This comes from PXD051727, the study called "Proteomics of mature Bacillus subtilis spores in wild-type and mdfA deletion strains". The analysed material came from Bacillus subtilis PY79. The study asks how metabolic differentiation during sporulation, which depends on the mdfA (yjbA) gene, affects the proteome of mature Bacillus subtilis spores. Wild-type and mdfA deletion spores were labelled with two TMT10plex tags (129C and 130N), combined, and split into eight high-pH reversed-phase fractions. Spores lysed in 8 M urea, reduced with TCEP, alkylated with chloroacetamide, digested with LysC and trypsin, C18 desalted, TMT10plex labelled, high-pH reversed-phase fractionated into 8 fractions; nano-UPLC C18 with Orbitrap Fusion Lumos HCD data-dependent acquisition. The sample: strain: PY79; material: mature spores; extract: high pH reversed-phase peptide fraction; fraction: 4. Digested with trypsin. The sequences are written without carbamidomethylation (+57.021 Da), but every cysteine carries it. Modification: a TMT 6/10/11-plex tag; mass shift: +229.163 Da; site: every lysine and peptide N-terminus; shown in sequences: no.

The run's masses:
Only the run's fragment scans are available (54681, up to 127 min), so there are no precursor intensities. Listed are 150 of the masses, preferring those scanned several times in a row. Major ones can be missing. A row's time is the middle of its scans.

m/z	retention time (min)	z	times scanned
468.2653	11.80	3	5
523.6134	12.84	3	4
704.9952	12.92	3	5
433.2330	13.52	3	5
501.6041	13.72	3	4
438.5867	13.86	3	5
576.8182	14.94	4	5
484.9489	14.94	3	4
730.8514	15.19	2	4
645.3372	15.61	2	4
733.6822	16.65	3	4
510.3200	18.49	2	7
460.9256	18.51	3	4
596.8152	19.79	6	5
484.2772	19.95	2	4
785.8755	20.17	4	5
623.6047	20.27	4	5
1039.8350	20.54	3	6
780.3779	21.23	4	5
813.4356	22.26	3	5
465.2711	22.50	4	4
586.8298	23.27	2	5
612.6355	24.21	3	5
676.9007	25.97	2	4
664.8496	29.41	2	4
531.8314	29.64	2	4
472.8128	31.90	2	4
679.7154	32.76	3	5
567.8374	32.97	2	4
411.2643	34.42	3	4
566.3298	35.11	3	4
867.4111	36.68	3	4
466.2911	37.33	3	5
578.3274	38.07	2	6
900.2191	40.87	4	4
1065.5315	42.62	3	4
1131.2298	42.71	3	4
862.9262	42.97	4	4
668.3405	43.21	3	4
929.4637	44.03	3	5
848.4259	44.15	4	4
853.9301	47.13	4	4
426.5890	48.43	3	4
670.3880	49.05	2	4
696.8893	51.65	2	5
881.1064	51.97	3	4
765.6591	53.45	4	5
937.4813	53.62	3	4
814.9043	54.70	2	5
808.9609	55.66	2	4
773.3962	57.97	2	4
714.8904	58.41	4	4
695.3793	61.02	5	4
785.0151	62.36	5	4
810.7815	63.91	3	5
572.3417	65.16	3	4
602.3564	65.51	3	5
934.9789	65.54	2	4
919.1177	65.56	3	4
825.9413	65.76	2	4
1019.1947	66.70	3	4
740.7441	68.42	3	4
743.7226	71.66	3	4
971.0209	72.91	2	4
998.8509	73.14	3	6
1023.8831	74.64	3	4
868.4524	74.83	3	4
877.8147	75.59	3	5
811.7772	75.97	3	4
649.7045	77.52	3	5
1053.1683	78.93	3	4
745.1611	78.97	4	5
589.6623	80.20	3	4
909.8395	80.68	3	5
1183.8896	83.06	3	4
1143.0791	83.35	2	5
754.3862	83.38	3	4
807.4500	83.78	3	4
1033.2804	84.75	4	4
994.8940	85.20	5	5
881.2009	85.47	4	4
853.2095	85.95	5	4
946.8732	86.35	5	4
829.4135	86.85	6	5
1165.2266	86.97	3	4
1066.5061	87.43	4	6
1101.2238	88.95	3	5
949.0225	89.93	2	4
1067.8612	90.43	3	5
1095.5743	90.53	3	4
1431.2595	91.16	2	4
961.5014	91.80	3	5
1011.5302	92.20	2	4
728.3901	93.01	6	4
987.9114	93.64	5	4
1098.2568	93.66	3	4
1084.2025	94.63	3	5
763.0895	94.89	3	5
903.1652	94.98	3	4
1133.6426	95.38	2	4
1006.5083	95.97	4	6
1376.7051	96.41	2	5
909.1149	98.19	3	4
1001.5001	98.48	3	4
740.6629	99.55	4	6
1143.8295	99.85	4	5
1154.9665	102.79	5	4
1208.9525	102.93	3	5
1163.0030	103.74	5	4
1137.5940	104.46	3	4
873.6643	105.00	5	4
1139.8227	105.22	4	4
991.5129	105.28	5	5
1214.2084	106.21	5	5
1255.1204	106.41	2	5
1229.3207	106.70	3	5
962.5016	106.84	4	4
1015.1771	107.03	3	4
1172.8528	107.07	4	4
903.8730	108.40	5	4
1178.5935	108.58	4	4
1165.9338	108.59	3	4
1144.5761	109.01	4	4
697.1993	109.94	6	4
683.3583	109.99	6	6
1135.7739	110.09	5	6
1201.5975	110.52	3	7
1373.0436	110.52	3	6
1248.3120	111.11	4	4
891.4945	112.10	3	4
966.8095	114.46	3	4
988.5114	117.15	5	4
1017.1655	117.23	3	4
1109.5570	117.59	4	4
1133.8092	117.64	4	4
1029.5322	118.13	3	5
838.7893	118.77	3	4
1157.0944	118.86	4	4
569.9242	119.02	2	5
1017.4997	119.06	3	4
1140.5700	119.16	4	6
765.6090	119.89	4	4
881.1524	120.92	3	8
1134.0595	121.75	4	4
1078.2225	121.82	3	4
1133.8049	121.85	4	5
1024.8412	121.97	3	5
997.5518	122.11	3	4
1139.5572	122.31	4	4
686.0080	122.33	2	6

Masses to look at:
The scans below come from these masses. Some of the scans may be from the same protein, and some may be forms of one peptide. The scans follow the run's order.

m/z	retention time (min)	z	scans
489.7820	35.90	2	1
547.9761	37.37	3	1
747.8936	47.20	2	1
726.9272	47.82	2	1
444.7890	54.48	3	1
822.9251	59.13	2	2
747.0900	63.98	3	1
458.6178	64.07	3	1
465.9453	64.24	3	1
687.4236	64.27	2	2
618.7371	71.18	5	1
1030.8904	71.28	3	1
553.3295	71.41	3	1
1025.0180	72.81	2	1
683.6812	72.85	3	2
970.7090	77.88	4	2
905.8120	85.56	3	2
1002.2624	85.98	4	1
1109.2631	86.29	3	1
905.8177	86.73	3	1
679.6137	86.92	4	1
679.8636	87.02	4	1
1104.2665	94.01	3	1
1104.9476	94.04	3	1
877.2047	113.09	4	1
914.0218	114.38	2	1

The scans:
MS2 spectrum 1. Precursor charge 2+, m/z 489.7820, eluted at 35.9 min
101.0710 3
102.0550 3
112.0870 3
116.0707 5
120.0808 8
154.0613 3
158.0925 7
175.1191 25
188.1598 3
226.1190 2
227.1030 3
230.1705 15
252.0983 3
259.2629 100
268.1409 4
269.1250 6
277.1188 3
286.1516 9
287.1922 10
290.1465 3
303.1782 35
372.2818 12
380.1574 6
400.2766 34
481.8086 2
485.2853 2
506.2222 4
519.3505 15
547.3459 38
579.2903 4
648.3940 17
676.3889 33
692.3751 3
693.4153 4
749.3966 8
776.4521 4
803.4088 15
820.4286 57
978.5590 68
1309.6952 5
Peptide call: GLLM(diox)GAR 0.90
Protein: Protein YloV (yloV, O34751)
Fragment assignments:
101.0710 3 unknown
102.0550 3 unknown
112.0870 3 imm. R-NH3
116.0707 5 unknown
120.0808 8 unknown
154.0613 3 unknown
158.0925 7 y1-NH3
175.1191 25 y1
188.1598 3 unknown
226.1190 2 unknown
227.1030 3 unknown
230.1705 15 tag ion
252.0983 3 unknown
259.2629 100 unknown
268.1409 4 unknown
269.1250 6 unknown
277.1188 3 unknown
286.1516 9 y3-NH3
287.1922 10 b1
290.1465 3 y5++
303.1782 35 y3
372.2818 12 a2
380.1574 6 unknown
400.2766 34 b2
481.8086 2 unknown
485.2853 2 unknown
506.2222 4 unknown
519.3505 15 unknown
547.3459 38 unknown
579.2903 4 y5
648.3940 17 a4
676.3889 33 b4
692.3751 3 y6
693.4153 4 unknown
749.3966 8 unknown
776.4521 4 unknown
803.4088 15 unknown
820.4286 57 unknown
978.5590 68 p
1309.6952 5 unknown

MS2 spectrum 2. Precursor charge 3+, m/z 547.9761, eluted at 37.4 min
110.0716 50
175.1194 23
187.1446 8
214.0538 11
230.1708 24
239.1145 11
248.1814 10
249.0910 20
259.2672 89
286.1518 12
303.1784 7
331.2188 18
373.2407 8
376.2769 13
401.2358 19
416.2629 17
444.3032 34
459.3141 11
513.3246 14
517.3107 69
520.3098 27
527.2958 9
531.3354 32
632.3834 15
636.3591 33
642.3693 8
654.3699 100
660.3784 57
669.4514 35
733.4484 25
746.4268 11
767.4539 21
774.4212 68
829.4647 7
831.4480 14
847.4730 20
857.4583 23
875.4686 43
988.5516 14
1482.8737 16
Peptide call: TISENTLHTIQR 0.99
Protein: 5-amino-6-(5-phospho-D-ribitylamino)uracil phosphatase YitU (yitU, P70947)
Fragment assignments:
110.0716 50 imm. H
175.1194 23 y1
187.1446 8 unknown
214.0538 11 unknown
230.1708 24 tag ion
239.1145 11 int(HT)
248.1814 10 unknown
249.0910 20 unknown
259.2672 89 unknown
286.1518 12 y2-NH3
303.1784 7 y2
331.2188 18 b1
373.2407 8 unknown
376.2769 13 unknown
401.2358 19 unknown
416.2629 17 y3
444.3032 34 b2
459.3141 11 unknown
513.3246 14 b3-H2O
517.3107 69 y4
520.3098 27 unknown
527.2958 9 unknown
531.3354 32 b3
632.3834 15 a4
636.3591 33 y5-H2O
642.3693 8 b4-H2O
654.3699 100 y5
660.3784 57 b4
669.4514 35 unknown
733.4484 25 unknown
746.4268 11 a5
767.4539 21 y6
774.4212 68 b5
829.4647 7 unknown
831.4480 14 unknown
847.4730 20 a6
857.4583 23 b6-H2O
875.4686 43 b6
988.5516 14 b7
1482.8737 16 unknown

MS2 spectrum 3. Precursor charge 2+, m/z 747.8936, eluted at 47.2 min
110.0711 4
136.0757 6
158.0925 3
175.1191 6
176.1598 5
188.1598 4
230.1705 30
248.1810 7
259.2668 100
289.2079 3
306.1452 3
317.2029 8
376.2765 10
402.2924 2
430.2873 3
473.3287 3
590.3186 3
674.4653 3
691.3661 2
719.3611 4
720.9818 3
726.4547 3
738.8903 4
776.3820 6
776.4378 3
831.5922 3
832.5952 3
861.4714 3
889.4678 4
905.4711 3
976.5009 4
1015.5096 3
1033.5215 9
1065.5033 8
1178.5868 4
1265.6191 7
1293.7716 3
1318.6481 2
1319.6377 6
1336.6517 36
Peptide call: SICEGLSGISSR 0.99
Protein: L-arabinose isomerase (araA, P94523)
Fragment assignments:
110.0711 4 unknown
136.0757 6 unknown
158.0925 3 y1-NH3
175.1191 6 y1
176.1598 5 unknown
188.1598 4 unknown
230.1705 30 tag ion
248.1810 7 unknown
259.2668 100 unknown
289.2079 3 a1
306.1452 3 unknown
317.2029 8 b1
376.2765 10 unknown
402.2924 2 a2
430.2873 3 b2
473.3287 3 unknown
590.3186 3 b3
674.4653 3 unknown
691.3661 2 a4
719.3611 4 b4
720.9818 3 unknown
726.4547 3 unknown
738.8903 4 p-H2O++
776.3820 6 b5
776.4378 3 unknown
831.5922 3 unknown
832.5952 3 unknown
861.4714 3 a6
889.4678 4 b6
905.4711 3 y9
976.5009 4 b7
1015.5096 3 b8-H2O
1033.5215 9 b8
1065.5033 8 y10
1178.5868 4 y11
1265.6191 7 unknown
1293.7716 3 unknown
1318.6481 2 unknown
1319.6377 6 unknown
1336.6517 36 unknown

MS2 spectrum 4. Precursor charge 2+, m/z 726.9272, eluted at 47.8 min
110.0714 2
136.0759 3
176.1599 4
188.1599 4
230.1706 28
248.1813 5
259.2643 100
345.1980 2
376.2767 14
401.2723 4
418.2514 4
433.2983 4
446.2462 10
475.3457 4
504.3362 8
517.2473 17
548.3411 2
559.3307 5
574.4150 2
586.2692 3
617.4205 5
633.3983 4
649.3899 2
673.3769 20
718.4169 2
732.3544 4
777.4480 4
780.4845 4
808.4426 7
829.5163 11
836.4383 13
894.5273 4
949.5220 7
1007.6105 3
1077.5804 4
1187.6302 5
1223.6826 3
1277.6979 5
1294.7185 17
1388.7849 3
Peptide call: SELNYIQK 0.99
Protein: Uncharacterized transporter YybO (yybO, P37489)
Fragment assignments:
110.0714 2 unknown
136.0759 3 imm. Y
176.1599 4 unknown
188.1599 4 unknown
230.1706 28 tag ion
248.1813 5 unknown
259.2643 100 unknown
345.1980 2 unknown
376.2767 14 y1
401.2723 4 unknown
418.2514 4 a2
433.2983 4 unknown
446.2462 10 b2
475.3457 4 unknown
504.3362 8 y2
517.2473 17 unknown
548.3411 2 unknown
559.3307 5 b3
574.4150 2 unknown
586.2692 3 unknown
617.4205 5 y3
633.3983 4 unknown
649.3899 2 unknown
673.3769 20 b4
718.4169 2 p-NH3++
732.3544 4 unknown
777.4480 4 unknown
780.4845 4 y4
808.4426 7 a5
829.5163 11 unknown
836.4383 13 b5
894.5273 4 y5
949.5220 7 b6
1007.6105 3 y6
1077.5804 4 b7
1187.6302 5 unknown
1223.6826 3 unknown
1277.6979 5 unknown
1294.7185 17 unknown
1388.7849 3 unknown

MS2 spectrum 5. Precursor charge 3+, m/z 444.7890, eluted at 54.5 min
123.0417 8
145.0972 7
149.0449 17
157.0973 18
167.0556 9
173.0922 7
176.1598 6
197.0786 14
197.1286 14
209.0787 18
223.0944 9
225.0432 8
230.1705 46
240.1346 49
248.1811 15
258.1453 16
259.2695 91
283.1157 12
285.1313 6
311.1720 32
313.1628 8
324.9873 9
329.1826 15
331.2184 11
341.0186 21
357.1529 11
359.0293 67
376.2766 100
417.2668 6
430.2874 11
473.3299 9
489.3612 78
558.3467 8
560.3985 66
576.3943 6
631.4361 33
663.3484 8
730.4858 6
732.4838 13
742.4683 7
Peptide call: not identified

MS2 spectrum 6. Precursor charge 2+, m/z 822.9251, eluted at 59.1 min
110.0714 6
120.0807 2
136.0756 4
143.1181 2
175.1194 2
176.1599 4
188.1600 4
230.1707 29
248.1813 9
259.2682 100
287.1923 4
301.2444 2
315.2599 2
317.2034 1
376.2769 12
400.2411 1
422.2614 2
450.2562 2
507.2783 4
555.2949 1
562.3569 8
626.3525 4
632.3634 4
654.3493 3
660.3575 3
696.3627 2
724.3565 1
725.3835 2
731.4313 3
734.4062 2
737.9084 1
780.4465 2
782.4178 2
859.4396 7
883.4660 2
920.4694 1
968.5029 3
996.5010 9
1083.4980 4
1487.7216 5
Peptide call: GYGFAGEGDWK 0.99
Protein: L-arabinose isomerase (araA, P94523)
Fragment assignments:
110.0714 6 unknown
120.0807 2 imm. F
136.0756 4 imm. Y
143.1181 2 unknown
175.1194 2 unknown
176.1599 4 unknown
188.1600 4 unknown
230.1707 29 tag ion
248.1813 9 unknown
259.2682 100 unknown
287.1923 4 b1
301.2444 2 unknown
315.2599 2 unknown
317.2034 1 unknown
376.2769 12 y1
400.2411 1 unknown
422.2614 2 a2
450.2562 2 b2
507.2783 4 b3
555.2949 1 unknown
562.3569 8 y2
626.3525 4 a4
632.3634 4 unknown
654.3493 3 b4
660.3575 3 y3-NH3
696.3627 2 unknown
724.3565 1 unknown
725.3835 2 b5
731.4313 3 unknown
734.4062 2 y4
737.9084 1 unknown
780.4465 2 unknown
782.4178 2 unknown
859.4396 7 unknown
883.4660 2 unknown
920.4694 1 y6
968.5029 3 unknown
996.5010 9 unknown
1083.4980 4 b9
1487.7216 5 unknown

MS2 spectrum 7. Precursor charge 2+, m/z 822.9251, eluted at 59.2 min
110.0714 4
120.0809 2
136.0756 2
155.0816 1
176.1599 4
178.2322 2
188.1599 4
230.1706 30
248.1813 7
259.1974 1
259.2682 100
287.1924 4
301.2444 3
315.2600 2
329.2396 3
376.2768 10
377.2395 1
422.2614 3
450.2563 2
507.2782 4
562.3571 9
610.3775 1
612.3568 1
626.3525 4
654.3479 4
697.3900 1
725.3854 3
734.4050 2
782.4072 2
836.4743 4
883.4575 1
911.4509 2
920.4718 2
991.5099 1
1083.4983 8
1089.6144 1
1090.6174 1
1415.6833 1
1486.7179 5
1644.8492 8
The same precursor as scan 6 and at about the same time. The peaks in common include scan 6's b3, b4, b5, b9, y1, y2, y4 and y6.
Peptide call: GYGFAGEGDWK 0.99
Protein: L-arabinose isomerase (araA, P94523)
Fragment assignments:
110.0714 4 unknown
120.0809 2 imm. F
136.0756 2 imm. Y
155.0816 1 unknown
176.1599 4 unknown
178.2322 2 unknown
188.1599 4 unknown
230.1706 30 tag ion
248.1813 7 unknown
259.1974 1 a1
259.2682 100 unknown
287.1924 4 b1
301.2444 3 unknown
315.2600 2 unknown
329.2396 3 unknown
376.2768 10 y1
377.2395 1 unknown
422.2614 3 a2
450.2563 2 b2
507.2782 4 b3
562.3571 9 y2
610.3775 1 unknown
612.3568 1 unknown
626.3525 4 a4
654.3479 4 b4
697.3900 1 a5
725.3854 3 b5
734.4050 2 y4
782.4072 2 b6
836.4743 4 unknown
883.4575 1 a7
911.4509 2 b7
920.4718 2 y6
991.5099 1 y7
1083.4983 8 b9
1089.6144 1 unknown
1090.6174 1 unknown
1415.6833 1 unknown
1486.7179 5 unknown
1644.8492 8 p

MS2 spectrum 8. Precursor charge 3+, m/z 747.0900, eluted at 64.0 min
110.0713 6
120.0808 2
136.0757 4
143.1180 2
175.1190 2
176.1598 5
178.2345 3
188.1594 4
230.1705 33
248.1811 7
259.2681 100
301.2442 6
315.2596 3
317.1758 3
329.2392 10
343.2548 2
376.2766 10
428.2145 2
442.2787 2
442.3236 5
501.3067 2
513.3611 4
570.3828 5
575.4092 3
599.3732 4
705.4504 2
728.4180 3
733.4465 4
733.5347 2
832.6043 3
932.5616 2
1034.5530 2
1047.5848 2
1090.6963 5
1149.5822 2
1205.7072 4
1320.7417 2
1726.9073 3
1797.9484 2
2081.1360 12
Peptide call: VIAGYWDDEEVKK 0.85 or IVAGYWDDEEVKK 0.15
Protein: L-arabinose isomerase (araA, P94523)
Fragment assignments for the first candidate:
110.0713 6 unknown
120.0808 2 unknown
136.0757 4 imm. Y
143.1180 2 unknown
175.1190 2 unknown
176.1598 5 unknown
178.2345 3 unknown
188.1594 4 unknown
230.1705 33 tag ion
248.1811 7 unknown
259.2681 100 unknown
301.2442 6 a1
315.2596 3 unknown
317.1758 3 unknown
329.2392 10 b1
343.2548 2 unknown
376.2766 10 y1
428.2145 2 unknown
442.2787 2 unknown
442.3236 5 b2
501.3067 2 unknown
513.3611 4 b3
570.3828 5 b4
575.4092 3 unknown
599.3732 4 unknown
705.4504 2 a5
728.4180 3 unknown
733.4465 4 b5
733.5347 2 y2
832.6043 3 y3
932.5616 2 unknown
1034.5530 2 b7
1047.5848 2 unknown
1090.6963 5 y5
1149.5822 2 b8
1205.7072 4 y6
1320.7417 2 y7
1726.9073 3 y10
1797.9484 2 y11
2081.1360 12 unknown

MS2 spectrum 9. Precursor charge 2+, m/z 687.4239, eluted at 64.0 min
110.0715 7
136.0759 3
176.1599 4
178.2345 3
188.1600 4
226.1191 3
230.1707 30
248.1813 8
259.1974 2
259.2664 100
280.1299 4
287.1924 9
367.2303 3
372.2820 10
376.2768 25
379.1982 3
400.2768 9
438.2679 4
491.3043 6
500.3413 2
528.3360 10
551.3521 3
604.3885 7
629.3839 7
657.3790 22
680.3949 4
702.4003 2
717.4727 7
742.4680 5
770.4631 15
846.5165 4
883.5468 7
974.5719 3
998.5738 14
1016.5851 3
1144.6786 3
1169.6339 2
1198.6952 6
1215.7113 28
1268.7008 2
Peptide call: GIQELIDK 0.99
Protein: Ribonuclease PH (rph, P28619)
Fragment assignments:
110.0715 7 unknown
136.0759 3 unknown
176.1599 4 unknown
178.2345 3 unknown
188.1600 4 unknown
226.1191 3 unknown
230.1707 30 tag ion
248.1813 8 unknown
259.1974 2 a1
259.2664 100 unknown
280.1299 4 unknown
287.1924 9 b1
367.2303 3 unknown
372.2820 10 a2
376.2768 25 y1
379.1982 3 unknown
400.2768 9 b2
438.2679 4 unknown
491.3043 6 y2
500.3413 2 a3
528.3360 10 b3
551.3521 3 unknown
604.3885 7 y3
629.3839 7 a4
657.3790 22 b4
680.3949 4 unknown
702.4003 2 unknown
717.4727 7 y4
742.4680 5 a5
770.4631 15 b5
846.5165 4 y5
883.5468 7 b6
974.5719 3 y6
998.5738 14 b7
1016.5851 3 unknown
1144.6786 3 unknown
1169.6339 2 unknown
1198.6952 6 unknown
1215.7113 28 unknown
1268.7008 2 unknown

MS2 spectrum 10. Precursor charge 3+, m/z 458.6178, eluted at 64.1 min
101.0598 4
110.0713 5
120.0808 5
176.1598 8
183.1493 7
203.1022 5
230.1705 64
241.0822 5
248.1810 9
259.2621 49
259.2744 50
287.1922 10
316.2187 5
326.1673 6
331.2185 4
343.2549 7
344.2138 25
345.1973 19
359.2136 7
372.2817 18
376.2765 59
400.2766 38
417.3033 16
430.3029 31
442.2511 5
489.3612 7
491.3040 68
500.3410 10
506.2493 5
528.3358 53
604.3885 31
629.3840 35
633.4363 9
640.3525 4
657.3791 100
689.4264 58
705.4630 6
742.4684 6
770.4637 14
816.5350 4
Same neutral mass as scan 9, in a different charge state and at about the same time. Shared peaks include scan 9's b1, b2, b3, b4, b5, y1, y2 and y3.
Peptide call: GIQELIDK 0.99
Protein: Ribonuclease PH (rph, P28619)
Fragment assignments:
101.0598 4 unknown
110.0713 5 unknown
120.0808 5 unknown
176.1598 8 unknown
183.1493 7 unknown
203.1022 5 unknown
230.1705 64 tag ion
241.0822 5 unknown
248.1810 9 unknown
259.2621 49 unknown
259.2744 50 unknown
287.1922 10 b1
316.2187 5 unknown
326.1673 6 unknown
331.2185 4 unknown
343.2549 7 unknown
344.2138 25 unknown
345.1973 19 unknown
359.2136 7 unknown
372.2817 18 a2
376.2765 59 y1
400.2766 38 b2
417.3033 16 unknown
430.3029 31 unknown
442.2511 5 unknown
489.3612 7 unknown
491.3040 68 y2
500.3410 10 a3
506.2493 5 unknown
528.3358 53 b3
604.3885 31 y3
629.3840 35 a4
633.4363 9 unknown
640.3525 4 b4-NH3
657.3791 100 b4
689.4264 58 unknown
705.4630 6 unknown
742.4684 6 a5
770.4637 14 b5
816.5350 4 unknown

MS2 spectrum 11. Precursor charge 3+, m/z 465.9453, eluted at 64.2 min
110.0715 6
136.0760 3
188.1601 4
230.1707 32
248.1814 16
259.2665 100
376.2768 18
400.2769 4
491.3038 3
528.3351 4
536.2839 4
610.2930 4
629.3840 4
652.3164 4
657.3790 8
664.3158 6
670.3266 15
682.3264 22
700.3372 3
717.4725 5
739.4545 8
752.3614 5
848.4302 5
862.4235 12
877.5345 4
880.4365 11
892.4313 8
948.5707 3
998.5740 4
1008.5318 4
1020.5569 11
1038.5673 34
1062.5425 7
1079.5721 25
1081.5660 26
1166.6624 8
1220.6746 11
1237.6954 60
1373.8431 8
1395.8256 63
Peptide call: GIQELIDK with a sodium ion in place of a proton (+21.982 Da) (unlocalised) 0.40 or none of these 0.60
Protein: Ribonuclease PH (rph, P28619), if the peptide is right
Fragment assignments:
110.0715 6 unknown
136.0760 3 unknown
188.1601 4 unknown
230.1707 32 tag ion
248.1814 16 unknown
259.2665 100 unknown
376.2768 18 y1
400.2769 4 b2
491.3038 3 y2
528.3351 4 b3
536.2839 4 unknown
610.2930 4 unknown
629.3840 4 unknown
652.3164 4 unknown
657.3790 8 unknown
664.3158 6 unknown
670.3266 15 unknown
682.3264 22 unknown
700.3372 3 unknown
717.4725 5 y4
739.4545 8 unknown
752.3614 5 unknown
848.4302 5 unknown
862.4235 12 unknown
877.5345 4 unknown
880.4365 11 unknown
892.4313 8 unknown
948.5707 3 unknown
998.5740 4 unknown
1008.5318 4 unknown
1020.5569 11 b7
1038.5673 34 unknown
1062.5425 7 unknown
1079.5721 25 unknown
1081.5660 26 unknown
1166.6624 8 unknown
1220.6746 11 unknown
1237.6954 60 unknown
1373.8431 8 unknown
1395.8256 63 p

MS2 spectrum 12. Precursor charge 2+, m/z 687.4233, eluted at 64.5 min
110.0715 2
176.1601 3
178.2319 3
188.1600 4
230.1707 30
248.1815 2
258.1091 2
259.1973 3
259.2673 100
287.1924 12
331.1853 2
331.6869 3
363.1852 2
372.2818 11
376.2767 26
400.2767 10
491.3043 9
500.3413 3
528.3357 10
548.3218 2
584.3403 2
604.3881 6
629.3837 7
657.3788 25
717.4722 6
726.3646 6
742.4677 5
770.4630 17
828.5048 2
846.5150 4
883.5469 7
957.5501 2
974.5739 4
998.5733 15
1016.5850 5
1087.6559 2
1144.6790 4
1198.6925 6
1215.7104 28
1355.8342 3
The same neutral mass as scan 10, in a different charge state and at about the same time. Recurring here: that scan's b1, b2, b3, b4, b5, y1, y2 and y3.
Peptide call: GIQELIDK 0.99
Protein: Ribonuclease PH (rph, P28619)
Fragment assignments:
110.0715 2 unknown
176.1601 3 unknown
178.2319 3 unknown
188.1600 4 unknown
230.1707 30 tag ion
248.1815 2 unknown
258.1091 2 int(QE)
259.1973 3 a1
259.2673 100 unknown
287.1924 12 b1
331.1853 2 unknown
331.6869 3 unknown
363.1852 2 unknown
372.2818 11 a2
376.2767 26 y1
400.2767 10 b2
491.3043 9 y2
500.3413 3 a3
528.3357 10 b3
548.3218 2 unknown
584.3403 2 unknown
604.3881 6 y3
629.3837 7 a4
657.3788 25 b4
717.4722 6 y4
726.3646 6 unknown
742.4677 5 a5
770.4630 17 b5
828.5048 2 y5-H2O
846.5150 4 y5
883.5469 7 b6
957.5501 2 y6-NH3
974.5739 4 y6
998.5733 15 b7
1016.5850 5 unknown
1087.6559 2 y7
1144.6790 4 unknown
1198.6925 6 unknown
1215.7104 28 unknown
1355.8342 3 unknown

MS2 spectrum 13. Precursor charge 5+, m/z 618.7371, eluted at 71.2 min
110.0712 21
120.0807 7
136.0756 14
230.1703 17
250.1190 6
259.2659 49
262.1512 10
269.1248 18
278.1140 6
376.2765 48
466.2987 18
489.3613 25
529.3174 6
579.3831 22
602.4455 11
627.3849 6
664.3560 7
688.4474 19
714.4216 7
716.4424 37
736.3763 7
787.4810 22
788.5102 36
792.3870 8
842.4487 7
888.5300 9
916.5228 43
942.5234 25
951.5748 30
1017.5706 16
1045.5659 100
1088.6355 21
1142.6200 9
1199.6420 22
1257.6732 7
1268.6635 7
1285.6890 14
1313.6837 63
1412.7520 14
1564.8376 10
Peptide call: VHIHAEEPGNVLNYAQHYGELIK 0.99
Protein: Protein YloV (yloV, O34751)
Fragment assignments:
110.0712 21 imm. H
120.0807 7 unknown
136.0756 14 imm. Y
230.1703 17 tag ion
250.1190 6 int(NY-CO)
259.2659 49 unknown
262.1512 10 unknown
269.1248 18 int(PGN)
278.1140 6 int(NY)
376.2765 48 y1
466.2987 18 b2
489.3613 25 y2
529.3174 6 unknown
579.3831 22 b3
602.4455 11 y3
627.3849 6 unknown
664.3560 7 unknown
688.4474 19 a4
714.4216 7 unknown
716.4424 37 b4
736.3763 7 unknown
787.4810 22 b5
788.5102 36 y5
792.3870 8 unknown
842.4487 7 unknown
888.5300 9 a6
916.5228 43 b6
942.5234 25 unknown
951.5748 30 y6
1017.5706 16 a7
1045.5659 100 b7
1088.6355 21 y7
1142.6200 9 b8
1199.6420 22 b9
1257.6732 7 unknown
1268.6635 7 unknown
1285.6890 14 a10
1313.6837 63 b10
1412.7520 14 b11
1564.8376 10 y11

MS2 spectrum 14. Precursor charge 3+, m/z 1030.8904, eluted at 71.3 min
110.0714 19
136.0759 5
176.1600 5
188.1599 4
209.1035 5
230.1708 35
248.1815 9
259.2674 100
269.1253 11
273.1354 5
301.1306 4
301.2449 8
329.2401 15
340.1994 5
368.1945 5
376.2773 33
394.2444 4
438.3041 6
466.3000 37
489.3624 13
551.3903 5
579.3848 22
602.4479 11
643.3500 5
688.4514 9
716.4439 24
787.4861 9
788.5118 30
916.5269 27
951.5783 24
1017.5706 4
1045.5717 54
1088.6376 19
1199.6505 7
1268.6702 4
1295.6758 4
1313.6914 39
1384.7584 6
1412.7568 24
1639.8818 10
Peptide call: VHIHAEEPGNVLNYAQHYGELIK at M+1 0.95
Protein: Protein YloV (yloV, O34751)
Fragment assignments:
110.0714 19 imm. H
136.0759 5 imm. Y
176.1600 5 unknown
188.1599 4 unknown
209.1035 5 int(HA)
230.1708 35 tag ion
248.1815 9 unknown
259.2674 100 unknown
269.1253 11 int(PGN)
273.1354 5 int(HY-CO)
301.1306 4 int(HY)
301.2449 8 a1
329.2401 15 b1
340.1994 5 unknown
368.1945 5 int(PGNV)
376.2773 33 y1
394.2444 4 b5++
438.3041 6 a2
466.3000 37 b2
489.3624 13 y2
551.3903 5 a3
579.3848 22 b3
602.4479 11 y3
643.3500 5 unknown
688.4514 9 a4
716.4439 24 b4
787.4861 9 b5
788.5118 30 y5
916.5269 27 b6
951.5783 24 y6
1017.5706 4 a7
1045.5717 54 b7
1088.6376 19 y7
1199.6505 7 b9
1268.6702 4 unknown
1295.6758 4 b10-H2O
1313.6914 39 b10
1384.7584 6 a11
1412.7568 24 b11
1639.8818 10 b13

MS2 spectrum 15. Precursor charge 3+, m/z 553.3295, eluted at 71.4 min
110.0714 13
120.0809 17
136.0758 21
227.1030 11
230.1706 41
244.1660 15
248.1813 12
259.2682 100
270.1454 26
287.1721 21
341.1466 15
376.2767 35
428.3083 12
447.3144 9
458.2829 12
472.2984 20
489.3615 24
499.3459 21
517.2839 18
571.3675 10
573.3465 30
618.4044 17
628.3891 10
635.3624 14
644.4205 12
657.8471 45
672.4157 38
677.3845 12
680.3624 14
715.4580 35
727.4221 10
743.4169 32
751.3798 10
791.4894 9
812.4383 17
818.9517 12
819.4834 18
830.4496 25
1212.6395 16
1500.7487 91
Peptide call: EVLGDSLPELK 0.99
Protein: Ribonuclease PH (rph, P28619)
Fragment assignments:
110.0714 13 unknown
120.0809 17 unknown
136.0758 21 unknown
227.1030 11 unknown
230.1706 41 tag ion
244.1660 15 unknown
248.1813 12 unknown
259.2682 100 unknown
270.1454 26 unknown
287.1721 21 unknown
341.1466 15 unknown
376.2767 35 y1
428.3083 12 unknown
447.3144 9 unknown
458.2829 12 b2
472.2984 20 unknown
489.3615 24 y2
499.3459 21 unknown
517.2839 18 unknown
571.3675 10 b3
573.3465 30 unknown
618.4044 17 y3
628.3891 10 b4
635.3624 14 unknown
644.4205 12 unknown
657.8471 45 unknown
672.4157 38 unknown
677.3845 12 unknown
680.3624 14 unknown
715.4580 35 y4
727.4221 10 unknown
743.4169 32 b5
751.3798 10 unknown
791.4894 9 unknown
812.4383 17 b6-H2O
818.9517 12 unknown
819.4834 18 unknown
830.4496 25 b6
1212.6395 16 unknown
1500.7487 91 unknown

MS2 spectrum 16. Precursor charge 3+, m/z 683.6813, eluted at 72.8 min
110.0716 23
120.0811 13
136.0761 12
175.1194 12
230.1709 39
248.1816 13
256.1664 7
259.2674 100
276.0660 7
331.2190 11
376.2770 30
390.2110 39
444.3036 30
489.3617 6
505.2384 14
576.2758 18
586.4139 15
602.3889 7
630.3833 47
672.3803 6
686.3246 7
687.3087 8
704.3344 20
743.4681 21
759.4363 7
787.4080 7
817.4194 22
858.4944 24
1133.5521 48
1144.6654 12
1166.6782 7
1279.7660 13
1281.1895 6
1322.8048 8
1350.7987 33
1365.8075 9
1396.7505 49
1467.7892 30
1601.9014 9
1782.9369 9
Peptide call: TIWIDCDVIQADGGTR 0.99
Protein: Ribonuclease PH (rph, P28619)
Fragment assignments:
110.0716 23 unknown
120.0811 13 unknown
136.0761 12 unknown
175.1194 12 y1
230.1709 39 tag ion
248.1816 13 unknown
256.1664 7 unknown
259.2674 100 unknown
276.0660 7 int(DC)
331.2190 11 b1
376.2770 30 unknown
390.2110 39 y4
444.3036 30 b2
489.3617 6 unknown
505.2384 14 y5
576.2758 18 y6
586.4139 15 unknown
602.3889 7 a3
630.3833 47 b3
672.3803 6 unknown
686.3246 7 y7-H2O
687.3087 8 y7-NH3
704.3344 20 y7
743.4681 21 b4
759.4363 7 unknown
787.4080 7 unknown
817.4194 22 y8
858.4944 24 b5
1133.5521 48 b7
1144.6654 12 unknown
1166.6782 7 unknown
1279.7660 13 unknown
1281.1895 6 unknown
1322.8048 8 unknown
1350.7987 33 unknown
1365.8075 9 unknown
1396.7505 49 unknown
1467.7892 30 unknown
1601.9014 9 unknown
1782.9369 9 unknown

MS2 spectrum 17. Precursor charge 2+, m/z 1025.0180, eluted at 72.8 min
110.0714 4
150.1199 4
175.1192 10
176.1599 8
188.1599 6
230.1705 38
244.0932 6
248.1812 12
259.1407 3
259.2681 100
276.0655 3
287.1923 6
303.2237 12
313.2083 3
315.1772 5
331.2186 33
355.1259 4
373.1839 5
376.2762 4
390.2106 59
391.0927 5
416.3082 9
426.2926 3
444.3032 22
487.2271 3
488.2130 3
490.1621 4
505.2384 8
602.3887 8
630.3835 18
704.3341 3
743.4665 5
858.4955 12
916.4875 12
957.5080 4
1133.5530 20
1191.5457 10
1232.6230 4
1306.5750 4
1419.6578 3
The same neutral mass as scan 16, in a different charge state and at about the same time. Shared peaks include scan 16's b3, b4, b5, b7, y1, y4, y5 and y7.
Peptide call: TIWIDCDVIQADGGTR 0.99
Protein: Ribonuclease PH (rph, P28619)
Fragment assignments:
110.0714 4 unknown
150.1199 4 unknown
175.1192 10 y1
176.1599 8 unknown
188.1599 6 unknown
230.1705 38 tag ion
244.0932 6 int(ADG)
248.1812 12 unknown
259.1407 3 y2-NH3
259.2681 100 unknown
276.0655 3 int(DC)
287.1923 6 unknown
303.2237 12 a1
313.2083 3 unknown
315.1772 5 y3-H2O
331.2186 33 b1
355.1259 4 unknown
373.1839 5 y4-NH3
376.2762 4 unknown
390.2106 59 y4
391.0927 5 int(DCD)
416.3082 9 a2
426.2926 3 b2-H2O
444.3032 22 b2
487.2271 3 y5-H2O
488.2130 3 y5-NH3
490.1621 4 int(DCDV)
505.2384 8 y5
602.3887 8 a3
630.3835 18 b3
704.3341 3 y7
743.4665 5 b4
858.4955 12 b5
916.4875 12 y9
957.5080 4 unknown
1133.5530 20 b7
1191.5457 10 y11
1232.6230 4 b8
1306.5750 4 y12
1419.6578 3 y13

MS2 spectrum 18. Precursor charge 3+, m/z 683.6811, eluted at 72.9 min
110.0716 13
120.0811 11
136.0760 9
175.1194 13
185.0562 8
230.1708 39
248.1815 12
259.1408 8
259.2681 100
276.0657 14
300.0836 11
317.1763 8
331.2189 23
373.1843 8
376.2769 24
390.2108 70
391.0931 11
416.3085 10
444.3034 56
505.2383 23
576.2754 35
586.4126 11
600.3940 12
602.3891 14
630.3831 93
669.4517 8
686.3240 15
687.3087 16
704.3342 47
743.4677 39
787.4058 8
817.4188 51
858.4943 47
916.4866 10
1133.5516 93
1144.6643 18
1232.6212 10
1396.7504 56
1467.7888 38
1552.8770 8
The same neutral mass as scan 17, in a different charge state and at about the same time. Recurring here: that scan's b5, b7, b8, y1, y4, y5, y7 and y9.
Peptide call: TIWIDCDVIQADGGTR 0.99
Protein: Ribonuclease PH (rph, P28619)
Fragment assignments:
110.0716 13 unknown
120.0811 11 unknown
136.0760 9 unknown
175.1194 13 y1
185.0562 8 unknown
230.1708 39 tag ion
248.1815 12 unknown
259.1408 8 y2-NH3
259.2681 100 unknown
276.0657 14 int(DC)
300.0836 11 unknown
317.1763 8 unknown
331.2189 23 b1
373.1843 8 y4-NH3
376.2769 24 unknown
390.2108 70 y4
391.0931 11 int(DCD)
416.3085 10 a2
444.3034 56 b2
505.2383 23 y5
576.2754 35 y6
586.4126 11 unknown
600.3940 12 unknown
602.3891 14 a3
630.3831 93 b3
669.4517 8 unknown
686.3240 15 y7-H2O
687.3087 16 y7-NH3
704.3342 47 y7
743.4677 39 b4
787.4058 8 unknown
817.4188 51 y8
858.4943 47 b5
916.4866 10 y9
1133.5516 93 b7
1144.6643 18 unknown
1232.6212 10 b8
1396.7504 56 unknown
1467.7888 38 unknown
1552.8770 8 unknown

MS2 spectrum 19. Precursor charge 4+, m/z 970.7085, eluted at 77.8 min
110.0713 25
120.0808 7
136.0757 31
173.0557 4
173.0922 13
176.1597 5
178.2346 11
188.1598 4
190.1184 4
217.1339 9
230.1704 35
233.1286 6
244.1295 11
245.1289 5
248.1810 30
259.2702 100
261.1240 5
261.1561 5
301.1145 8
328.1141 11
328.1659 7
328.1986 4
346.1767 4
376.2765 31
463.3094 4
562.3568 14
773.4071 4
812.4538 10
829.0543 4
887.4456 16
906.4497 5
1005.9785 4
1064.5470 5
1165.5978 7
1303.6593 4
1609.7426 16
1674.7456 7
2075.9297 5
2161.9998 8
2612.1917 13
Peptide call: NENVSNPM(ox)QHYDLSEAPYYPDDLQSYWK at M+2 0.60 or none of these 0.40
Protein: Uncharacterized protein YxbC (yxbC, P46327), if the peptide is right
Fragment assignments:
110.0713 25 imm. H
120.0808 7 unknown
136.0757 31 imm. Y
173.0557 4 unknown
173.0922 13 unknown
176.1597 5 unknown
178.2346 11 unknown
188.1598 4 unknown
190.1184 4 unknown
217.1339 9 unknown
230.1704 35 tag ion
233.1286 6 unknown
244.1295 11 unknown
245.1289 5 unknown
248.1810 30 unknown
259.2702 100 unknown
261.1240 5 unknown
261.1561 5 unknown
301.1145 8 unknown
328.1141 11 int(PDD)
328.1659 7 unknown
328.1986 4 unknown
346.1767 4 unknown
376.2765 31 y1
463.3094 4 unknown
562.3568 14 y2
773.4071 4 b5
812.4538 10 y4
829.0543 4 unknown
887.4456 16 b6
906.4497 5 unknown
1005.9785 4 unknown
1064.5470 5 unknown
1165.5978 7 unknown
1303.6593 4 unknown
1609.7426 16 unknown
1674.7456 7 b12
2075.9297 5 unknown
2161.9998 8 unknown
2612.1917 13 unknown

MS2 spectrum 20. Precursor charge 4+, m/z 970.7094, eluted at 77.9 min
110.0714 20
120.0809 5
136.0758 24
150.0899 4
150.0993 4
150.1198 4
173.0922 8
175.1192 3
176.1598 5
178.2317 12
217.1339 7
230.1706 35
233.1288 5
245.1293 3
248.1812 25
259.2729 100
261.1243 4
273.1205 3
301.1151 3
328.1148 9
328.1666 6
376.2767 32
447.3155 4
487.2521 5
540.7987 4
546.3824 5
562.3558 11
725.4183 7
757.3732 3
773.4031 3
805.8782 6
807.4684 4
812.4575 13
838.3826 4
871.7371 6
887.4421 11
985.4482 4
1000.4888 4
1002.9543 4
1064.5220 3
Peptide call: NENVSNPM(ox)QHYDLSEAPYYPDDLQSYWK at M+2 0.55 or none of these 0.45
Protein: Uncharacterized protein YxbC (yxbC, P46327), if the peptide is right
Fragment assignments:
110.0714 20 imm. H
120.0809 5 unknown
136.0758 24 imm. Y
150.0899 4 unknown
150.0993 4 unknown
150.1198 4 unknown
173.0922 8 unknown
175.1192 3 unknown
176.1598 5 unknown
178.2317 12 unknown
217.1339 7 unknown
230.1706 35 tag ion
233.1288 5 unknown
245.1293 3 unknown
248.1812 25 unknown
259.2729 100 unknown
261.1243 4 unknown
273.1205 3 unknown
301.1151 3 unknown
328.1148 9 int(PDD)
328.1666 6 unknown
376.2767 32 y1
447.3155 4 unknown
487.2521 5 unknown
540.7987 4 unknown
546.3824 5 unknown
562.3558 11 y2
725.4183 7 y3
757.3732 3 unknown
773.4031 3 b5
805.8782 6 unknown
807.4684 4 unknown
812.4575 13 y4
838.3826 4 unknown
871.7371 6 unknown
887.4421 11 b6
985.4482 4 unknown
1000.4888 4 unknown
1002.9543 4 unknown
1064.5220 3 unknown

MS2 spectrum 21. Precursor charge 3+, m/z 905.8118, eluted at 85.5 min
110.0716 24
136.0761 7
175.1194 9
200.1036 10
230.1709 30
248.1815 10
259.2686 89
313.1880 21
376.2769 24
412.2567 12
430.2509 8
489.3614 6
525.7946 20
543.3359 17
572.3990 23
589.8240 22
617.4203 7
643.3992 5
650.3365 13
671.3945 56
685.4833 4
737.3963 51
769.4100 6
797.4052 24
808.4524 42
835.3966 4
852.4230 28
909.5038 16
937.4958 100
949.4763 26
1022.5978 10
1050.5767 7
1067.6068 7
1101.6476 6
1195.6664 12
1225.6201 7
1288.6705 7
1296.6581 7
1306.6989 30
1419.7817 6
Peptide call: EALQHEIQQLALYPDGYSAALR 0.99
Protein: Histidinol-phosphate aminotransferase (hisC, A3F3G3)
Fragment assignments:
110.0716 24 imm. H
136.0761 7 imm. Y
175.1194 9 y1
200.1036 10 unknown
230.1709 30 tag ion
248.1815 10 unknown
259.2686 89 unknown
313.1880 21 int(ALQ)
376.2769 24 unknown
412.2567 12 unknown
430.2509 8 b2
489.3614 6 unknown
525.7946 20 b7++
543.3359 17 b3
572.3990 23 unknown
589.8240 22 b8++
617.4203 7 unknown
643.3992 5 a4
650.3365 13 unknown
671.3945 56 b4
685.4833 4 unknown
737.3963 51 y7
769.4100 6 y14++
797.4052 24 unknown
808.4524 42 b5
835.3966 4 y8-NH3
852.4230 28 y8
909.5038 16 a6
937.4958 100 b6
949.4763 26 y9
1022.5978 10 unknown
1050.5767 7 b7
1067.6068 7 unknown
1101.6476 6 unknown
1195.6664 12 unknown
1225.6201 7 y11
1288.6705 7 unknown
1296.6581 7 y12
1306.6989 30 b9
1419.7817 6 b10

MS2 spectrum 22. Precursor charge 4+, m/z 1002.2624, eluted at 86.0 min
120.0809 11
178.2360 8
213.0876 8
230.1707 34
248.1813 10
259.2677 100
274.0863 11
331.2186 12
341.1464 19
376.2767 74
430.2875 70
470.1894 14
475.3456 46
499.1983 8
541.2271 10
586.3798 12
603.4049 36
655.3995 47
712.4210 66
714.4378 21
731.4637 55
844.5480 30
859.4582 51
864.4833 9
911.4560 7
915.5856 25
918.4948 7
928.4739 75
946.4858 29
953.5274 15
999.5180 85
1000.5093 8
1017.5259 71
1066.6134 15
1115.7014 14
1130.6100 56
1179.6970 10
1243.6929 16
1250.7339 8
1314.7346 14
Peptide call: TVPQGM(ox)SALLAFNPDQEAEANEANM(ox)LSAIQQVK 0.99
Protein: Protein YloV (yloV, O34751)
Fragment assignments:
120.0809 11 imm. F
178.2360 8 unknown
213.0876 8 int(PD)
230.1707 34 tag ion
248.1813 10 unknown
259.2677 100 unknown
274.0863 11 unknown
331.2186 12 b1
341.1464 19 int(PDQ)
376.2767 74 y1
430.2875 70 b2
470.1894 14 int(PDQE)
475.3456 46 y2
499.1983 8 unknown
541.2271 10 int(PDQEA)
586.3798 12 y3-NH3
603.4049 36 y3
655.3995 47 b4
712.4210 66 b5
714.4378 21 y4-NH3
731.4637 55 y4
844.5480 30 y5
859.4582 51 b6
864.4833 9 unknown
911.4560 7 unknown
915.5856 25 y6
918.4948 7 a7
928.4739 75 b7-H2O
946.4858 29 b7
953.5274 15 b8-CH4SO
999.5180 85 b8-H2O
1000.5093 8 b8-NH3
1017.5259 71 b8
1066.6134 15 b9-CH4SO
1115.7014 14 y8
1130.6100 56 b9
1179.6970 10 b10-CH4SO
1243.6929 16 b10
1250.7339 8 b11-CH4SO
1314.7346 14 b11

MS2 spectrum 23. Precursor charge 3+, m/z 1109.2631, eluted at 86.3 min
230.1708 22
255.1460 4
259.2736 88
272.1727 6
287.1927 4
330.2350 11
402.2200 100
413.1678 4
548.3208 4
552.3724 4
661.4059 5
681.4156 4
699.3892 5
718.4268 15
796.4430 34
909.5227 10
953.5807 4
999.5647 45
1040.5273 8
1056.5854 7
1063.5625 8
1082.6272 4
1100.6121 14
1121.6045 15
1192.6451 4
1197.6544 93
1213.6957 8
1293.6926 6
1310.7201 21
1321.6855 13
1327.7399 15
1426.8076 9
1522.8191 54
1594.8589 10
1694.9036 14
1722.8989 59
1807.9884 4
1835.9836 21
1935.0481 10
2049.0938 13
Peptide call: GDPPKEDLPDAEIVNLTPGTM(ox)LYLPR 0.99
Protein: Uncharacterized protein YxbC (yxbC, P46327)
Fragment assignments:
230.1708 22 tag ion
255.1460 4 y2-NH3
259.2736 88 unknown
272.1727 6 y2
287.1927 4 b1
330.2350 11 unknown
402.2200 100 b2
413.1678 4 int(PDAE)
548.3208 4 y4
552.3724 4 int(PPK)
661.4059 5 y5
681.4156 4 int(PPKE)
699.3892 5 int(PKED)
718.4268 15 unknown
796.4430 34 int(PPKED)
909.5227 10 int(PPKEDL)
953.5807 4 b5
999.5647 45 y9-CH4SO
1040.5273 8 unknown
1056.5854 7 unknown
1063.5625 8 y9
1082.6272 4 b6
1100.6121 14 y10-CH4SO
1121.6045 15 unknown
1192.6451 4 unknown
1197.6544 93 b7
1213.6957 8 y11-CH4SO
1293.6926 6 unknown
1310.7201 21 unknown
1321.6855 13 unknown
1327.7399 15 y12-CH4SO
1426.8076 9 y13-CH4SO
1522.8191 54 b10
1594.8589 10 unknown
1694.9036 14 a12
1722.8989 59 b12
1807.9884 4 a13
1835.9836 21 b13
1935.0481 10 b14
2049.0938 13 b15

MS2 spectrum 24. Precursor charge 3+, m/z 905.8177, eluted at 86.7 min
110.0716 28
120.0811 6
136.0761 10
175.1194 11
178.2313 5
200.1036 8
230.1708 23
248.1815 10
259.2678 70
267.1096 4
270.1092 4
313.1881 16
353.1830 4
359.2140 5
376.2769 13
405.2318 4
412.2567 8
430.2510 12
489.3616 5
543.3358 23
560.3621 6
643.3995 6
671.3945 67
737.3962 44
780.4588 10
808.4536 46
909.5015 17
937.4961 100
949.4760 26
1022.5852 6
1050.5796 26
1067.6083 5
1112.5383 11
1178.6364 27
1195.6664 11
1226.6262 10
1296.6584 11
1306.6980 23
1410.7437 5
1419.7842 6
The same precursor as scan 21. Shared peaks include that scan's b6, b7, b9, b10, y1, y7, y9 and y12.
Peptide call: EALQHEIQQLALYPDGYSAALR 0.99
Protein: Histidinol-phosphate aminotransferase (hisC, A3F3G3)
Fragment assignments:
110.0716 28 imm. H
120.0811 6 unknown
136.0761 10 imm. Y
175.1194 11 y1
178.2313 5 unknown
200.1036 8 unknown
230.1708 23 tag ion
248.1815 10 unknown
259.2678 70 unknown
267.1096 4 int(HE)
270.1092 4 int(PDG)
313.1881 16 int(ALQ)
353.1830 4 unknown
359.2140 5 b1
376.2769 13 unknown
405.2318 4 unknown
412.2567 8 unknown
430.2510 12 b2
489.3616 5 unknown
543.3358 23 b3
560.3621 6 unknown
643.3995 6 a4
671.3945 67 b4
737.3962 44 y7
780.4588 10 a5
808.4536 46 b5
909.5015 17 a6
937.4961 100 b6
949.4760 26 y9
1022.5852 6 a7
1050.5796 26 b7
1067.6083 5 unknown
1112.5383 11 y10
1178.6364 27 b8
1195.6664 11 unknown
1226.6262 10 unknown
1296.6584 11 y12
1306.6980 23 b9
1410.7437 5 unknown
1419.7842 6 b10

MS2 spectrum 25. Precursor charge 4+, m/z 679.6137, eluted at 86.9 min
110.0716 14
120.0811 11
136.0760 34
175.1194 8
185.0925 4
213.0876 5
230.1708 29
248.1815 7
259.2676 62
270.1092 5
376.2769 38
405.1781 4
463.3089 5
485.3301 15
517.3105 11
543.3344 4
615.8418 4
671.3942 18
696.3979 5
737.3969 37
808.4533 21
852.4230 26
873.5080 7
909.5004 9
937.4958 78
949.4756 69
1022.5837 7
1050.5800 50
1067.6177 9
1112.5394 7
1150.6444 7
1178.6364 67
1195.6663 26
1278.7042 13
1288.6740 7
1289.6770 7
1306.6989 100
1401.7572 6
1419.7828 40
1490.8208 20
Same neutral mass as scan 24, at another charge and at about the same time. The peaks in common include scan 24's b7, b8, b9, b10, y1, y7, y9 and y10.
Peptide call: EALQHEIQQLALYPDGYSAALR 0.99
Protein: Histidinol-phosphate aminotransferase (hisC, A3F3G3)
Fragment assignments:
110.0716 14 imm. H
120.0811 11 unknown
136.0760 34 imm. Y
175.1194 8 y1
185.0925 4 int(PD-CO)
213.0876 5 int(PD)
230.1708 29 tag ion
248.1815 7 unknown
259.2676 62 unknown
270.1092 5 int(PDG)
376.2769 38 unknown
405.1781 4 unknown
463.3089 5 unknown
485.3301 15 unknown
517.3105 11 y5
543.3344 4 b3
615.8418 4 unknown
671.3942 18 b4
696.3979 5 unknown
737.3969 37 y7
808.4533 21 b5
852.4230 26 y8
873.5080 7 unknown
909.5004 9 a6
937.4958 78 b6
949.4756 69 y9
1022.5837 7 a7
1050.5800 50 b7
1067.6177 9 unknown
1112.5394 7 y10
1150.6444 7 a8
1178.6364 67 b8
1195.6663 26 unknown
1278.7042 13 a9
1288.6740 7 unknown
1289.6770 7 b9-NH3
1306.6989 100 b9
1401.7572 6 unknown
1419.7828 40 b10
1490.8208 20 b11

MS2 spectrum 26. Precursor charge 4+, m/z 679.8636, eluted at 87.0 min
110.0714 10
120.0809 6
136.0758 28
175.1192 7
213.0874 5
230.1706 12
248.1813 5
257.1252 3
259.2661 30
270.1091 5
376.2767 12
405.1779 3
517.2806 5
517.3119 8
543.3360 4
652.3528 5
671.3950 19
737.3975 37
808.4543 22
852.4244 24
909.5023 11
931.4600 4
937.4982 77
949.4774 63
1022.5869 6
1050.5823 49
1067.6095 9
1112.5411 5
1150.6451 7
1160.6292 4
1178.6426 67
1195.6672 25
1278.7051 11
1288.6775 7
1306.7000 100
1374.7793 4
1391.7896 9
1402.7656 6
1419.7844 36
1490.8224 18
Peptide call: EALQHEIQQLALYPDGYSAALR at M+1 0.99
Protein: Histidinol-phosphate aminotransferase (hisC, A3F3G3)
Fragment assignments:
110.0714 10 imm. H
120.0809 6 unknown
136.0758 28 imm. Y
175.1192 7 y1
213.0874 5 int(PD)
230.1706 12 tag ion
248.1813 5 unknown
257.1252 3 int(QQ)
259.2661 30 unknown
270.1091 5 int(PDG)
376.2767 12 unknown
405.1779 3 unknown
517.2806 5 b7-NH3++
517.3119 8 y5
543.3360 4 b3
652.3528 5 unknown
671.3950 19 b4
737.3975 37 y7
808.4543 22 b5
852.4244 24 y8
909.5023 11 a6
931.4600 4 y9-H2O
937.4982 77 b6
949.4774 63 y9
1022.5869 6 a7
1050.5823 49 b7
1067.6095 9 unknown
1112.5411 5 y10
1150.6451 7 a8
1160.6292 4 b8-H2O
1178.6426 67 b8
1195.6672 25 unknown
1278.7051 11 a9
1288.6775 7 unknown
1306.7000 100 b9
1374.7793 4 unknown
1391.7896 9 a10
1402.7656 6 b10-NH3
1419.7844 36 b10
1490.8224 18 b11

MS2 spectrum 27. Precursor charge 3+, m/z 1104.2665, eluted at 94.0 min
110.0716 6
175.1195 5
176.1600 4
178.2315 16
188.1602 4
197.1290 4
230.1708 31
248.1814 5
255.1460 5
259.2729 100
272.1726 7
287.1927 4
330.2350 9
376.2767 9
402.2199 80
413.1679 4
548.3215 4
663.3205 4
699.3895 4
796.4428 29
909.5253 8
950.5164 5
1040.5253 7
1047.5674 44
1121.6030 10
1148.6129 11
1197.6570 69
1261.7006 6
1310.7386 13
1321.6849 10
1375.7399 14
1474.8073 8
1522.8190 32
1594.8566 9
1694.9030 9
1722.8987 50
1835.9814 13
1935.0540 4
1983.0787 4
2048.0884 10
Peptide call: GDPPKEDLPDAEIVNLTPGTMLYLPR at M+1 0.99
Protein: Uncharacterized protein YxbC (yxbC, P46327)
Fragment assignments:
110.0716 6 unknown
175.1195 5 y1
176.1600 4 unknown
178.2315 16 unknown
188.1602 4 unknown
197.1290 4 unknown
230.1708 31 tag ion
248.1814 5 unknown
255.1460 5 y2-NH3
259.2729 100 unknown
272.1726 7 y2
287.1927 4 b1
330.2350 9 unknown
376.2767 9 unknown
402.2199 80 b2
413.1679 4 int(PDAE)
548.3215 4 y4
663.3205 4 int(PGTMLY)
699.3895 4 int(PKED)
796.4428 29 int(PPKED)
909.5253 8 int(PPKEDL)
950.5164 5 y8
1040.5253 7 unknown
1047.5674 44 y9
1121.6030 10 unknown
1148.6129 11 y10
1197.6570 69 b7
1261.7006 6 y11
1310.7386 13 b8
1321.6849 10 unknown
1375.7399 14 y12
1474.8073 8 y13
1522.8190 32 b10
1594.8566 9 unknown
1694.9030 9 a12
1722.8987 50 b12
1835.9814 13 b13
1935.0540 4 b14
1983.0787 4 unknown
2048.0884 10 unknown

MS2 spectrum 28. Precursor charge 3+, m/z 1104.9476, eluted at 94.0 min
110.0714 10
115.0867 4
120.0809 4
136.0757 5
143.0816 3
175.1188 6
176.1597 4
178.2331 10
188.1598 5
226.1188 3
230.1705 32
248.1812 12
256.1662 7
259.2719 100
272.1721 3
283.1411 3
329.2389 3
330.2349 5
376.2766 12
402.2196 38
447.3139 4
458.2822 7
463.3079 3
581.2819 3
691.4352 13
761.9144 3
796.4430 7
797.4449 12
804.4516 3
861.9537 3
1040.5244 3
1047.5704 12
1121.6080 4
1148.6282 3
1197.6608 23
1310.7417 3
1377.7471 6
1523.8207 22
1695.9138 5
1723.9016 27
Peptide call: GDPPKEDLPDAEIVNLTPGTMLYLPR at M+3 0.85 or none of these 0.15
Protein: Uncharacterized protein YxbC (yxbC, P46327)
Fragment assignments:
110.0714 10 unknown
115.0867 4 unknown
120.0809 4 unknown
136.0757 5 imm. Y
143.0816 3 unknown
175.1188 6 y1
176.1597 4 unknown
178.2331 10 unknown
188.1598 5 unknown
226.1188 3 unknown
230.1705 32 tag ion
248.1812 12 unknown
256.1662 7 unknown
259.2719 100 unknown
272.1721 3 y2
283.1411 3 unknown
329.2389 3 unknown
330.2349 5 unknown
376.2766 12 unknown
402.2196 38 b2
447.3139 4 unknown
458.2822 7 unknown
463.3079 3 unknown
581.2819 3 unknown
691.4352 13 unknown
761.9144 3 b10++
796.4430 7 int(PPKED)
797.4449 12 b11++
804.4516 3 unknown
861.9537 3 b12++
1040.5244 3 unknown
1047.5704 12 y9
1121.6080 4 unknown
1148.6282 3 y10
1197.6608 23 b7
1310.7417 3 b8
1377.7471 6 unknown
1523.8207 22 unknown
1695.9138 5 unknown
1723.9016 27 unknown

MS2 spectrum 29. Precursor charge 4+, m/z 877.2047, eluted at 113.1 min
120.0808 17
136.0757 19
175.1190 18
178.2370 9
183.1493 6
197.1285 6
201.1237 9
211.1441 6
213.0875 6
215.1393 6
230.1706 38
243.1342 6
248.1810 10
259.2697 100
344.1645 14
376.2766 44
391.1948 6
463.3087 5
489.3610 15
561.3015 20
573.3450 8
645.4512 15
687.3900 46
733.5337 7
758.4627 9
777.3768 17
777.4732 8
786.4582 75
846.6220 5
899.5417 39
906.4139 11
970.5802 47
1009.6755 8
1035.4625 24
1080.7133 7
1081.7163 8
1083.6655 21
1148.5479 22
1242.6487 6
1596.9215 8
Peptide call: TLENVLAIYNNPVM(ox)VVGDAVIEESEGITDR 0.90
Protein: Uncharacterized protein YxbC (yxbC, P46327)
Fragment assignments:
120.0808 17 unknown
136.0757 19 imm. Y
175.1190 18 y1
178.2370 9 unknown
183.1493 6 unknown
197.1285 6 int(PV)
201.1237 9 unknown
211.1441 6 unknown
213.0875 6 unknown
215.1393 6 int(IT)
230.1706 38 tag ion
243.1342 6 int(LE)
248.1810 10 unknown
259.2697 100 unknown
344.1645 14 int(PVM(ox))
376.2766 44 unknown
391.1948 6 y3
463.3087 5 unknown
489.3610 15 unknown
561.3015 20 y5
573.3450 8 b3
645.4512 15 unknown
687.3900 46 b4
733.5337 7 unknown
758.4627 9 a5
777.3768 17 y7
777.4732 8 unknown
786.4582 75 b5
846.6220 5 unknown
899.5417 39 b6
906.4139 11 y8
970.5802 47 b7
1009.6755 8 unknown
1035.4625 24 y9
1080.7133 7 unknown
1081.7163 8 unknown
1083.6655 21 b8
1148.5479 22 y10
1242.6487 6 unknown
1596.9215 8 unknown

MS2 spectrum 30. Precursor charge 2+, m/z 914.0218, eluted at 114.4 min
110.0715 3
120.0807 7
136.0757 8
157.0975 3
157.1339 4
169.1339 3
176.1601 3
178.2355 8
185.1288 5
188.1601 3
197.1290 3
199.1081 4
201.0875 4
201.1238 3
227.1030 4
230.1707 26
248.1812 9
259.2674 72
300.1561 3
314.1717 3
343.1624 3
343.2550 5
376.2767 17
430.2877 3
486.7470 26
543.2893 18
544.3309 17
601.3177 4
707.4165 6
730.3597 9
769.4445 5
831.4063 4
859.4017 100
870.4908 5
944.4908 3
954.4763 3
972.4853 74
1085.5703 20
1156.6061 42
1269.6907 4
Peptide call: EQNEEILAILAEIL 0.99
Protein: Histidinol-phosphate aminotransferase (hisC, A3F3G3)
Fragment assignments:
110.0715 3 unknown
120.0807 7 unknown
136.0757 8 unknown
157.0975 3 unknown
157.1339 4 int(LA-CO)
169.1339 3 unknown
176.1601 3 unknown
178.2355 8 unknown
185.1288 5 int(LA)
188.1601 3 unknown
197.1290 3 unknown
199.1081 4 unknown
201.0875 4 int(AE)
201.1238 3 unknown
227.1030 4 unknown
230.1707 26 tag ion
248.1812 9 unknown
259.2674 72 unknown
300.1561 3 unknown
314.1717 3 int(LAE)
343.1624 3 unknown
343.2550 5 unknown
376.2767 17 unknown
430.2877 3 unknown
486.7470 26 unknown
543.2893 18 unknown
544.3309 17 unknown
601.3177 4 b3
707.4165 6 unknown
730.3597 9 b4
769.4445 5 unknown
831.4063 4 a5
859.4017 100 b5
870.4908 5 unknown
944.4908 3 a6
954.4763 3 b6-H2O
972.4853 74 b6
1085.5703 20 b7
1156.6061 42 b8
1269.6907 4 b9
Looks chimeric with: ISNPQTPVPTTSEM(ox)NDRDFVNELLTTEK (4+), giving y1 376.2767, b2 430.2877, b3 544.3309, y4 707.4165, b5 769.4445, b6 870.4908

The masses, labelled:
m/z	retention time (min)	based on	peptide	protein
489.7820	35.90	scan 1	GLLM(diox)GAR	yloV
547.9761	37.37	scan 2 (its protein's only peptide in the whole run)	TISENTLHTIQR	yitU (rests on one peptide)
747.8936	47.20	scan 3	SICEGLSGISSR	araA
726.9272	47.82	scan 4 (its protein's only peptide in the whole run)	SELNYIQK	yybO (rests on one peptide)
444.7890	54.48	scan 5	unknown	-
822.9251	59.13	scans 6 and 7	GYGFAGEGDWK	araA
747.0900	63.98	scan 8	VIAGYWDDEEVKK	araA
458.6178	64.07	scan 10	GIQELIDK	rph
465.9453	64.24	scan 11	GIQELIDK with a sodium ion in place of a proton (+21.982 Da) (unlocalised) (only a guess)	rph, if the peptide is right
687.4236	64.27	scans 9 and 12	GIQELIDK	rph
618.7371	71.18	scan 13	VHIHAEEPGNVLNYAQHYGELIK	yloV
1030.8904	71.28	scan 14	VHIHAEEPGNVLNYAQHYGELIK at M+1	yloV
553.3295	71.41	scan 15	EVLGDSLPELK	rph
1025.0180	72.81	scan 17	TIWIDCDVIQADGGTR	rph
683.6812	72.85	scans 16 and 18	TIWIDCDVIQADGGTR	rph
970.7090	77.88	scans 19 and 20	NENVSNPM(ox)QHYDLSEAPYYPDDLQSYWK at M+2 (uncertain)	yxbC, if the peptide is right
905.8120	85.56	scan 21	EALQHEIQQLALYPDGYSAALR	hisC
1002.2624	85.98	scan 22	TVPQGM(ox)SALLAFNPDQEAEANEANM(ox)LSAIQQVK	yloV
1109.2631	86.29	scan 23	GDPPKEDLPDAEIVNLTPGTM(ox)LYLPR	yxbC
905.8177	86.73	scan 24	EALQHEIQQLALYPDGYSAALR	hisC
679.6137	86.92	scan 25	EALQHEIQQLALYPDGYSAALR	hisC
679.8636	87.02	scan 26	EALQHEIQQLALYPDGYSAALR at M+1	hisC
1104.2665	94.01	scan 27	GDPPKEDLPDAEIVNLTPGTMLYLPR at M+1	yxbC
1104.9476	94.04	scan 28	GDPPKEDLPDAEIVNLTPGTMLYLPR at M+3	yxbC
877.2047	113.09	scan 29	TLENVLAIYNNPVM(ox)VVGDAVIEESEGITDR	yxbC
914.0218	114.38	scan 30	EQNEEILAILAEIL	hisC

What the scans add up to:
- Scans 1, 13, 14 and 22: 3 peptides of Protein YloV (yloV, O34751). These scans cover residues 75-81, 284-306 and 418-450 of its 553 residues.
- Scans 3, 6, 7 and 8: 3 peptides of L-arabinose isomerase (araA, P94523). These scans cover residues 33-44, 145-157 and 299-309 of its 496 residues.
- Scans 9, 10, 12, 15, 16, 17 and 18: 3 peptides of Ribonuclease PH (rph, P28619). These scans cover residues 111-126, 225-232 and 235-245 of its 245 residues. Scan 11 may belong here too.
- Scans 21, 24, 25, 26 and 30: 2 peptides of Histidinol-phosphate aminotransferase (hisC, A3F3G3). These scans cover residues 49-70 and 347-360 of its 360 residues.
- Scans 23, 27, 28 and 29: 2 peptides of Uncharacterized protein YxbC (yxbC, P46327). These scans cover residues 51-80 and 195-220 of its 330 residues. Scans 19 and 20 may belong here too.